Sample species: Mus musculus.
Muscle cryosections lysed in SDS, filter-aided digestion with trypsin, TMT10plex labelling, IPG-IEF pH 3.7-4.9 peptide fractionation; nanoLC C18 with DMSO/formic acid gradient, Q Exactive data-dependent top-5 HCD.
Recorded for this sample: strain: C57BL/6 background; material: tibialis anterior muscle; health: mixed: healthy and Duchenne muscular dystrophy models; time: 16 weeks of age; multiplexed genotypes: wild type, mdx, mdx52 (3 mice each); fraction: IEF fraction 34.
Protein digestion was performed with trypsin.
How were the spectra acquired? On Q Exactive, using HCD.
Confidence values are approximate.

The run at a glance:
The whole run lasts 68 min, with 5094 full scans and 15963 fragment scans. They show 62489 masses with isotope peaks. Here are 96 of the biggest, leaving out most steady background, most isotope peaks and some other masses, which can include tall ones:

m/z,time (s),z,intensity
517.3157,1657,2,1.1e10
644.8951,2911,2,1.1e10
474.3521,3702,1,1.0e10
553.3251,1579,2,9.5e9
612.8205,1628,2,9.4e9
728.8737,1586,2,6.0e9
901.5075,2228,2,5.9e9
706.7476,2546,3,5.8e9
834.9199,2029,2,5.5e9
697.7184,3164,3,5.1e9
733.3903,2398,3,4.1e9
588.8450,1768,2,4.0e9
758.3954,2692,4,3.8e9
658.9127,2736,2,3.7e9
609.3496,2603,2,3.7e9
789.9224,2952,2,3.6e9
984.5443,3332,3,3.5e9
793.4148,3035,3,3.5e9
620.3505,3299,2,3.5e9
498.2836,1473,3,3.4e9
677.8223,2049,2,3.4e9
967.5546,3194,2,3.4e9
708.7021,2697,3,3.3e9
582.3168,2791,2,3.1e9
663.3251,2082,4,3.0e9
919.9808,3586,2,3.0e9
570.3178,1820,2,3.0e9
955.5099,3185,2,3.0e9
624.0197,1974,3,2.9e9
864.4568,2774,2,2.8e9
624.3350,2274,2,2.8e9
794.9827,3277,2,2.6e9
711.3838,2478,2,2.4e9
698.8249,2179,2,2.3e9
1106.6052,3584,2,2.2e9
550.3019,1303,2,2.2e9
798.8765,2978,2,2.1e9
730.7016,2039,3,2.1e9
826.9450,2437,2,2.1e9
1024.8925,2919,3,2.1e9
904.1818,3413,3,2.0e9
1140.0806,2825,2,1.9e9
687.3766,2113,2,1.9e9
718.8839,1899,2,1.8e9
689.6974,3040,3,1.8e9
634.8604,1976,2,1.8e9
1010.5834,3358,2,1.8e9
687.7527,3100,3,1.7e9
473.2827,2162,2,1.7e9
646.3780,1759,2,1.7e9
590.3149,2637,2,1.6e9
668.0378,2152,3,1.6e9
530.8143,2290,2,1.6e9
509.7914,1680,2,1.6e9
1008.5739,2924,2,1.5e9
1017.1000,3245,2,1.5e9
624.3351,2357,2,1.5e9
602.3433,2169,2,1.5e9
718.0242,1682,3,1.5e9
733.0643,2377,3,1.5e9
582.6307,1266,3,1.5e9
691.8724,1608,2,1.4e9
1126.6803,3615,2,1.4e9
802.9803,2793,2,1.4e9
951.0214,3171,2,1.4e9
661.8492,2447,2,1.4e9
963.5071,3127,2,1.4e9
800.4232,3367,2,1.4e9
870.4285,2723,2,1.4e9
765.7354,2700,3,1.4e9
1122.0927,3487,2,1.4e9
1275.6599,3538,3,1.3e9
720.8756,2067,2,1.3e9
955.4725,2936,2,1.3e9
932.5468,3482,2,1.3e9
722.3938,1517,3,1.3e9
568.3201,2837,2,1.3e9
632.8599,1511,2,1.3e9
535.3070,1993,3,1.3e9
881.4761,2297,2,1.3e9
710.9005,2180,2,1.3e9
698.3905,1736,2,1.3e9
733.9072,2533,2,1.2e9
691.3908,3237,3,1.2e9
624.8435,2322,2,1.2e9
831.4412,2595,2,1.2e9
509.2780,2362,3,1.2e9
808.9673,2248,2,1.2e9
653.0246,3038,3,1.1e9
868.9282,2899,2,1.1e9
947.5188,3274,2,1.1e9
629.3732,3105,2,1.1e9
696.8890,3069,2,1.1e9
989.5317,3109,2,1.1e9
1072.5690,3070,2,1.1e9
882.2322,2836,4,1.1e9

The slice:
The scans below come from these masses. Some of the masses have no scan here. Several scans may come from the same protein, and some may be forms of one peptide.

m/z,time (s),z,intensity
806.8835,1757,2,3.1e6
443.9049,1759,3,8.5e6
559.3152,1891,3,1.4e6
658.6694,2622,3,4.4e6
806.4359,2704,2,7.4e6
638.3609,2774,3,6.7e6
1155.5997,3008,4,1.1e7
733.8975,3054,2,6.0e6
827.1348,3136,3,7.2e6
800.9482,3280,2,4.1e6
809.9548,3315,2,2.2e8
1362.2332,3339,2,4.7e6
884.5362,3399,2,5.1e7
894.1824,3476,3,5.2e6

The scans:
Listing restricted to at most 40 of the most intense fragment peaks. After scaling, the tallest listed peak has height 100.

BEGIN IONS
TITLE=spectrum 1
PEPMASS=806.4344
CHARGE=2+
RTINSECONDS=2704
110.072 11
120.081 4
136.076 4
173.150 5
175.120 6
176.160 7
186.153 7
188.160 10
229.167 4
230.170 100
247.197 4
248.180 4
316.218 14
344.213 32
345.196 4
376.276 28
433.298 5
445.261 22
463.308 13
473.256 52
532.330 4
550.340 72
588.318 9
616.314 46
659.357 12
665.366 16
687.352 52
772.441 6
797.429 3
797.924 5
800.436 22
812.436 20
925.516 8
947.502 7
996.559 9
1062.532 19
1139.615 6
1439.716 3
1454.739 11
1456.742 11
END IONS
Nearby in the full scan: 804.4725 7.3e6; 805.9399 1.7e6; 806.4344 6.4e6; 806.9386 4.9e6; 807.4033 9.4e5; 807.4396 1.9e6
Fragment annotation:
120.08 imm. F
230.17 whole tag
316.22 a1
344.21 b1
376.28 y1
445.26 a2
463.31 y2
473.26 b2
532.33 y3-H2O
550.34 y3
588.32 a3
616.31 b3
659.36 a4
665.37 y4
687.35 b4
772.44 a5
797.43 p-H2O^2
797.92 p-NH3^2
800.44 b5
812.44 y5
925.52 y6
947.50 b6
996.56 y7
1062.53 b7
1139.62 y8
Suggested sequence: [TMT6plex]-NEE[Methyl]AIFDSSK[TMT6plex]
P(correct): 90%
Also possible: -
Source protein: Titin (Ttn, A2ASS6)

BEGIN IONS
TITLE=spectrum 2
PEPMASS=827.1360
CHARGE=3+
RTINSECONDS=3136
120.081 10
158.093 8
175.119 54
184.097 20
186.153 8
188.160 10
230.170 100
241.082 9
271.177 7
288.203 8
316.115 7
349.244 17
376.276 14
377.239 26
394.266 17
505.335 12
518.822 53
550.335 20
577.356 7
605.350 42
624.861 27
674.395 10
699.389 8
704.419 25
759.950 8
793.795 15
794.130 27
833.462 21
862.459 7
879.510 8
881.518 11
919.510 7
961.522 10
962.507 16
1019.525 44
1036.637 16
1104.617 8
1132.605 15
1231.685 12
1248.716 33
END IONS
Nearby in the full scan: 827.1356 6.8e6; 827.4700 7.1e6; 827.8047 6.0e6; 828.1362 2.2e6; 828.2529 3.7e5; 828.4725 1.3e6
Fragment annotation:
120.08 imm. F
158.09 y1-NH3
175.12 y1
230.17 whole tag
271.18 y2-NH3
288.20 y2
316.12 int. EEG
349.24 a1
377.24 b1
518.82 y6^2
550.34 y4
577.36 a2
605.35 b2
624.86 y8^2
674.40 y9^2
699.39 int. PDK[TMT6plex]E
704.42 b3
833.46 b4
961.52 int. PDK[TMT6plex]EYV
962.51 b5
1019.53 b6
1036.64 y6
1104.62 a7
1132.61 b7
1231.69 b8
1248.72 y8
Suggested sequence: [TMT6plex]-FK[Succinyl]VEEGIVPDK[TMT6plex]EYVLR
P(correct): 90%
Also possible: -
Source protein: Titin (Ttn, A2ASS6)

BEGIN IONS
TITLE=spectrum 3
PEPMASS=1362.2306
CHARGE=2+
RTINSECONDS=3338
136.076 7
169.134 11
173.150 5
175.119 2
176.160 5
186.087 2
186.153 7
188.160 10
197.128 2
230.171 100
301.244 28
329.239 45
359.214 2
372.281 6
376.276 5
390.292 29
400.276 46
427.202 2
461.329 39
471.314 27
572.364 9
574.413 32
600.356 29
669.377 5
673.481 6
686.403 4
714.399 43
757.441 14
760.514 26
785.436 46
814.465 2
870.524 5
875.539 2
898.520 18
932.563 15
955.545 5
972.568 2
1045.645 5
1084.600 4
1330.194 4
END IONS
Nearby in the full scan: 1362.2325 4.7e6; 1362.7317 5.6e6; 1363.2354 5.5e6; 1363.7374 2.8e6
Fragment annotation: none
Suggested sequence: unidentified

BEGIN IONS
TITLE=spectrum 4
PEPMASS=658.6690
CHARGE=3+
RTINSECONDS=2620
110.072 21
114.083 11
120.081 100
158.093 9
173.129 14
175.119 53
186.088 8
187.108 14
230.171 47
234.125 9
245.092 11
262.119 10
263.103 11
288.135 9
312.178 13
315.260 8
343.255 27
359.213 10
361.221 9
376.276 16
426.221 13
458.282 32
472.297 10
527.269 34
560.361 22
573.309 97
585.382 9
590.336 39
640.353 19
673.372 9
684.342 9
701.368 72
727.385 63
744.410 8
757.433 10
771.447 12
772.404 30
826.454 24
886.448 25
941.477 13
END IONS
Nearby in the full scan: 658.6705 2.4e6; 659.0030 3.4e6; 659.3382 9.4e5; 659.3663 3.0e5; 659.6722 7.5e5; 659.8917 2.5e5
Fragment annotation:
110.07 imm. H
120.08 imm. F
158.09 y1-NH3
175.12 y1
186.09 int. AN
187.11 int. VS
230.17 whole tag
234.13 int. NF-CO
262.12 int. NF
263.10 int. FN[Deamidated]
312.18 y2
315.26 a1
343.26 b1
426.22 y3
458.28 b2
527.27 y4
573.31 b3
640.35 y5
673.37 a4
684.34 b4-NH3
701.37 b4
727.39 y6
744.41 a5
772.40 b5
826.45 y7
886.45 b6
941.48 y8
Suggested sequence: [TMT6plex]-LDDQANFN[Deamidated]VSLTNHR
P(correct): 99%
Also possible: -
Source protein: Titin (Ttn, A2ASS6)

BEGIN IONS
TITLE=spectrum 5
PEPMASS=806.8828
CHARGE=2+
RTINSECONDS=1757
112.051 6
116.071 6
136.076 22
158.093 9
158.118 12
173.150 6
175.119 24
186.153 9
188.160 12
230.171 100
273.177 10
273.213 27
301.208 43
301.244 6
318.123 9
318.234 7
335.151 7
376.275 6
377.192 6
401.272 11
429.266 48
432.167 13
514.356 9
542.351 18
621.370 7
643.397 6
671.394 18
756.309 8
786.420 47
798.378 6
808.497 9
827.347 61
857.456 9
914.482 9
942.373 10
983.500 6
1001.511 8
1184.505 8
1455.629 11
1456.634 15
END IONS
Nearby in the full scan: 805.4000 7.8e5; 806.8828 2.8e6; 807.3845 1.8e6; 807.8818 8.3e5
Fragment annotation:
136.08 imm. Y
158.09 y1-NH3
175.12 y1
230.17 whole tag
273.21 a1
301.21 b1
318.12 y2-NH3
335.15 y2
401.27 a2
429.27 b2
432.17 y3-NH3
514.36 a3
542.35 b3
643.40 a4
671.39 b4
756.31 y6
786.42 b5
798.38 p-NH3^2
827.35 y7
857.46 b6
914.48 b7
942.37 y8
983.50 b8-H2O
1001.51 b8
1184.51 y10
Suggested sequence: [TMT6plex]-AQLEDAGSYNC[Carbamidomethyl]R
P(correct): 99%
Also possible: -
Source protein: Titin (Ttn, A2ASS6)

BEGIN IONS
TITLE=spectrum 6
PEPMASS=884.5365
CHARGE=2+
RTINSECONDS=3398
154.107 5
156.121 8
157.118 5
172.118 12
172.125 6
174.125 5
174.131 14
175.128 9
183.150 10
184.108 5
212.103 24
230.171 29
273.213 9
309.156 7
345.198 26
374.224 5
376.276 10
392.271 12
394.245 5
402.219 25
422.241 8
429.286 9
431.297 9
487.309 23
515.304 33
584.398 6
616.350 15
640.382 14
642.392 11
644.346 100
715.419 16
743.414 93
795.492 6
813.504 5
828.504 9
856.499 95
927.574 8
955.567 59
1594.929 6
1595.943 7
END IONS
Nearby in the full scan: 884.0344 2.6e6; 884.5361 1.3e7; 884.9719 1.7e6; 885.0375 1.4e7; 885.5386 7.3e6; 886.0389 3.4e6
Fragment annotation:
184.11 int. PN-CO
212.10 int. PN
230.17 whole tag
345.20 b1
374.22 a2
376.28 y1
402.22 b2
487.31 a3
515.30 b3
584.40 y3-H2O
616.35 a4
644.35 b4
715.42 a5
743.41 b5
813.50 y5
828.50 a6
856.50 b6
927.57 a7
955.57 b7
Suggested sequence: [TMT6plex]-DGLEVIVPNP[Oxidation]IK[TMT6plex]
P(correct): 65%
Also possible: [TMT6plex]-DGLEVIVP[Oxidation]NPIK[TMT6plex], probability 10%; other, probability 25%
Localization is not certain.
Source protein: Titin (Ttn, A2ASS6), if the peptide is right

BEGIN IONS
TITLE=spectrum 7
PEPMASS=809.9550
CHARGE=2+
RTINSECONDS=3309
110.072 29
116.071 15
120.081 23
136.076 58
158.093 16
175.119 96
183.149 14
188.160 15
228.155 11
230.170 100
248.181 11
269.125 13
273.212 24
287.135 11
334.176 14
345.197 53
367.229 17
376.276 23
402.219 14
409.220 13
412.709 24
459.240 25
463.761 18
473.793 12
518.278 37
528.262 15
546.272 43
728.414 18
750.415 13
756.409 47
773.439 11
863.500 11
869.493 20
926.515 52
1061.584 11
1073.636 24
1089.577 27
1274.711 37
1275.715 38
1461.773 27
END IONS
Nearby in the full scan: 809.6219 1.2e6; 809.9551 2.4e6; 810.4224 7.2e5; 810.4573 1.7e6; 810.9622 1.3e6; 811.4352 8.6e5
Fragment annotation:
136.08 imm. Y
158.09 y1-NH3
175.12 y1
230.17 whole tag
287.14 y2-NH3
334.18 int. LGY
345.20 b1
402.22 b2
459.24 b3
518.28 a4
528.26 b4-H2O
546.27 b4
728.41 a6
750.42 y6
756.41 b6
863.50 y7
869.49 b7
926.52 b8
1061.58 a9
1073.64 y9
1089.58 b9
1274.71 y12
1275.72 y12 M+1
Suggested sequence: [TMT6plex]-DGGSPILGYIIER
P(correct): 99%
Also possible: -
Source protein: Titin (Ttn, A2ASS6)

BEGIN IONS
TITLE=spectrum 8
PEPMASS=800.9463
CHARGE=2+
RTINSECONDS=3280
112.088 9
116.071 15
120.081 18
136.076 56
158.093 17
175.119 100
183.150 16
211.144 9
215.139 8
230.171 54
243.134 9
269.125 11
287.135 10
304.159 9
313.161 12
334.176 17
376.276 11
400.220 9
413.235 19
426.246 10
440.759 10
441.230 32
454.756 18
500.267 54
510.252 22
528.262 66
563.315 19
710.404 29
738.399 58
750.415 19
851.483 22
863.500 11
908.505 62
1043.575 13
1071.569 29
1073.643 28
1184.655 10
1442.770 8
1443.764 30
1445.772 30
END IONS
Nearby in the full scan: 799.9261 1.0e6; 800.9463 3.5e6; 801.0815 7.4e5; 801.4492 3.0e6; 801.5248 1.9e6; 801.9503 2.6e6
Compared with scan 7, this peptide measures about 18.02 Da lighter. Shared peaks include scan 7's y1, y6, y7 and y9. Moved by the same mass: scan 7's b3 to 441.23, b4 to 528.26, b6 to 738.40, b7 to 851.48, b8 to 908.51.
Fragment annotation:
112.09 imm. R-NH3
136.08 imm. Y
158.09 y1-NH3
175.12 y1
183.15 int. PI-CO
211.14 int. PI
215.14 int. IE-CO
230.17 whole tag
243.13 int. IE
287.14 y2-NH3
304.16 y2
334.18 int. LGY
400.22 y3-NH3
413.24 a3
441.23 b3
500.27 a4
510.25 b4-H2O
528.26 b4
710.40 a6
738.40 b6
750.42 y6
851.48 b7
863.50 y7
908.51 b8
1043.58 a9
1071.57 b9
1073.64 y9
1184.66 b10
Suggested sequence: [TMT6plex]-D[Dehydrated]GGSPILGYIIER
P(correct): 85%
Also possible: other, probability 15%
Source protein: Titin (Ttn, A2ASS6)

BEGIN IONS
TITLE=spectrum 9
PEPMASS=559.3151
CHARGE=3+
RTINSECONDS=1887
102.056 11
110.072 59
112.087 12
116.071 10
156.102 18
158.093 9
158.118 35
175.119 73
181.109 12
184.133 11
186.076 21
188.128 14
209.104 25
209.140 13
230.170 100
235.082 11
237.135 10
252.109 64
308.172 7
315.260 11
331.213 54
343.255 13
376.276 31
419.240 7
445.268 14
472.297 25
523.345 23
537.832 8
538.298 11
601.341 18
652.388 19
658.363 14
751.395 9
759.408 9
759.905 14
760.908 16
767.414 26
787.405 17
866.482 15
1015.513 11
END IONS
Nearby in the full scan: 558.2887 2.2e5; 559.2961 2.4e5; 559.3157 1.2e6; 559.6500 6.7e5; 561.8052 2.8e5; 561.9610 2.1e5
Fragment annotation:
102.06 imm. E
112.09 imm. R-NH3
158.09 y1-NH3
175.12 y1
230.17 whole tag
315.26 a1
331.21 y3^2
343.26 b1
445.27 y5^2
472.30 b2
538.30 y7^2
601.34 b3
658.36 b4
759.41 a5
787.41 b5
1015.51 b7
Suggested sequence: [TMT6plex]-IEEGELDK[TMT6plex]ER
P(correct): 99%
Also possible: -
Source protein: Titin (Ttn, A2ASS6)

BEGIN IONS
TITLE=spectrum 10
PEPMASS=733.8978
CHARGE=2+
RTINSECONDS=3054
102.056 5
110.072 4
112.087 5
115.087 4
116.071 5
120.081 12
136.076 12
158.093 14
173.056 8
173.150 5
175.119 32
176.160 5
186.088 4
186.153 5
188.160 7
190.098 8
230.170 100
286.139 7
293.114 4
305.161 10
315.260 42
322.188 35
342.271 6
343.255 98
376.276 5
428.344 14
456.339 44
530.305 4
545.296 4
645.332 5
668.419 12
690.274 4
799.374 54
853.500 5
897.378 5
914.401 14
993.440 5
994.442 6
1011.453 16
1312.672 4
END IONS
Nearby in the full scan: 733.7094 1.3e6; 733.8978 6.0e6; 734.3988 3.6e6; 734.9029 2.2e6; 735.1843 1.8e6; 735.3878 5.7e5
Fragment annotation:
102.06 imm. E
112.09 imm. R-NH3
120.08 imm. F
136.08 imm. Y
158.09 y1-NH3
173.06 int. N[Deamidated]G
175.12 y1
186.09 int. GQ
230.17 whole tag
293.11 int. YE
305.16 y2-NH3
315.26 a1
322.19 y2
343.26 b1
428.34 a2
456.34 b2
668.42 b4
690.27 int. PN[Deamidated]GQYE
799.37 y6
853.50 b6
897.38 y7-NH3
914.40 y7
993.44 y8-H2O
994.44 y8-H2O M+1
1011.45 y8
Suggested sequence: [TMT6plex]-LIPN[Deamidated]GQYEFR
P(correct): 99%
Also possible: -
Source protein: Titin (Ttn, A2ASS6)

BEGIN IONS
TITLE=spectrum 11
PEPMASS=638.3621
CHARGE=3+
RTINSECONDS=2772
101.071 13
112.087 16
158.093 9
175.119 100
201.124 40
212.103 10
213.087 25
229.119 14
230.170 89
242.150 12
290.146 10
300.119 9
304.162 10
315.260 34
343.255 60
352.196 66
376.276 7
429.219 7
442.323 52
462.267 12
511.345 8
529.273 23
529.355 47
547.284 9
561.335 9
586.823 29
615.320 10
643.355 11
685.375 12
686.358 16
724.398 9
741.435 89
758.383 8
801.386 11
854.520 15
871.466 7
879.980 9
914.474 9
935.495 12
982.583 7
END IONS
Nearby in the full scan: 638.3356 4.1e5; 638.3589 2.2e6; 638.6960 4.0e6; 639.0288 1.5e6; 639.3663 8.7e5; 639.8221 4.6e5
Fragment annotation:
101.07 imm. Q
112.09 imm. R-NH3
158.09 y1-NH3
175.12 y1
201.12 int. DL-CO
213.09 int. PD
229.12 int. DL
230.17 whole tag
242.15 int. LQ
290.15 y2
300.12 int. SPD
315.26 a1
343.26 b1
352.20 y6^2
429.22 y3-NH3
442.32 b2
511.35 b3-H2O
529.36 b3
586.82 y10^2
615.32 y5-NH3
685.38 y6-H2O
686.36 y6-NH3
741.44 b5
801.39 y7-NH3
854.52 b6
914.47 y8-NH3
982.58 b7
Suggested sequence: [TMT6plex]-IVSPDLQLDASVRDR
P(correct): 99%
Also possible: -
Source protein: Titin (Ttn, A2ASS6)

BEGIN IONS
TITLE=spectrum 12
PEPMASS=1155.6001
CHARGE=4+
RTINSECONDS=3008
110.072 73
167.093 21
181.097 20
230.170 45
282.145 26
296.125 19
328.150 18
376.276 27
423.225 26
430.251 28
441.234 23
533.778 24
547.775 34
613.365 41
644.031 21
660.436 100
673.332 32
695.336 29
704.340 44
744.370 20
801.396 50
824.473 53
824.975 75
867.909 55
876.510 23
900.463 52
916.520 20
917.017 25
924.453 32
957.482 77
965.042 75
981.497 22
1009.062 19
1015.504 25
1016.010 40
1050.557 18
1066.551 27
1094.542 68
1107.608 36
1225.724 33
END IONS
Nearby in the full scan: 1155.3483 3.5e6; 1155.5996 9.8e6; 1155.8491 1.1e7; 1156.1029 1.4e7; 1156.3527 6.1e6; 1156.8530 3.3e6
Fragment annotation:
110.07 imm. H
230.17 whole tag
282.15 int. SPP
328.15 int. EPT
376.28 y1
423.23 int. PPLD
430.25 b2
441.23 int. PTEI
547.78 b9^2
613.37 y9^2
660.44 y4
673.33 b4
695.34 b12-H2O^2
704.34 b12^2
744.37 b5
801.40 b6
824.47 y13^2
824.98 y13^2 M+1
867.91 b15^2
876.51 y6
900.46 b7
916.52 y15^2
917.02 y15^2 M+1
924.45 b16^2
957.48 b8
965.04 y16^2
1015.50 b18-H2O^2
1016.01 b18-H2O^2 M+1
1066.55 a9
1094.54 b9
1107.61 y19^2
1225.72 y9
Suggested sequence: [TMT6plex]-AENEAGVGHPSEPTEILSIEDPTSPPSPPLDLHVTDAGRK[TMT6plex] isolated at M+1
P(correct): 90%
Also possible: -
Source protein: Titin (Ttn, A2ASS6)

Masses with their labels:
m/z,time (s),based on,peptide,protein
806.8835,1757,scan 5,[TMT6plex]-AQLEDAGSYNC[Carbamidomethyl]R,Ttn
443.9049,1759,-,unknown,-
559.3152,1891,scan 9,[TMT6plex]-IEEGELDK[TMT6plex]ER,Ttn
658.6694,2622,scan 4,[TMT6plex]-LDDQANFN[Deamidated]VSLTNHR,Ttn
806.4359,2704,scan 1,[TMT6plex]-NEE[Methyl]AIFDSSK[TMT6plex],Ttn
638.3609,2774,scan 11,[TMT6plex]-IVSPDLQLDASVRDR,Ttn
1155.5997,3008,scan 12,[TMT6plex]-AENEAGVGHPSEPTEILSIEDPTSPPSPPLDLHVTDAGRK[TMT6plex] isolated at M+1,Ttn
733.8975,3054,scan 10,[TMT6plex]-LIPN[Deamidated]GQYEFR,Ttn
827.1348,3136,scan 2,[TMT6plex]-FK[Succinyl]VEEGIVPDK[TMT6plex]EYVLR,Ttn
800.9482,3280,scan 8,[TMT6plex]-D[Dehydrated]GGSPILGYIIER,Ttn
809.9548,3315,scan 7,[TMT6plex]-DGGSPILGYIIER,Ttn
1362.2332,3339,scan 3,unknown,-
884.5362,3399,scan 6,[TMT6plex]-DGLEVIVPNP[Oxidation]IK[TMT6plex] (uncertain),"Ttn, if the peptide is right"
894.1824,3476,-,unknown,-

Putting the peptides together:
- Scans 1, 2, 4, 5, 7, 8, 9, 10, 11 and 12: 9 peptides of Titin (Ttn, A2ASS6). These scans cover residues 14313-14324, 14464-14473, 14492-14506, 15107-15119, 16049-16088, 16133-16148, 16929-16938, 17352-17361 and 18308-18322 of its 35213 residues. Scan 6 may belong here too.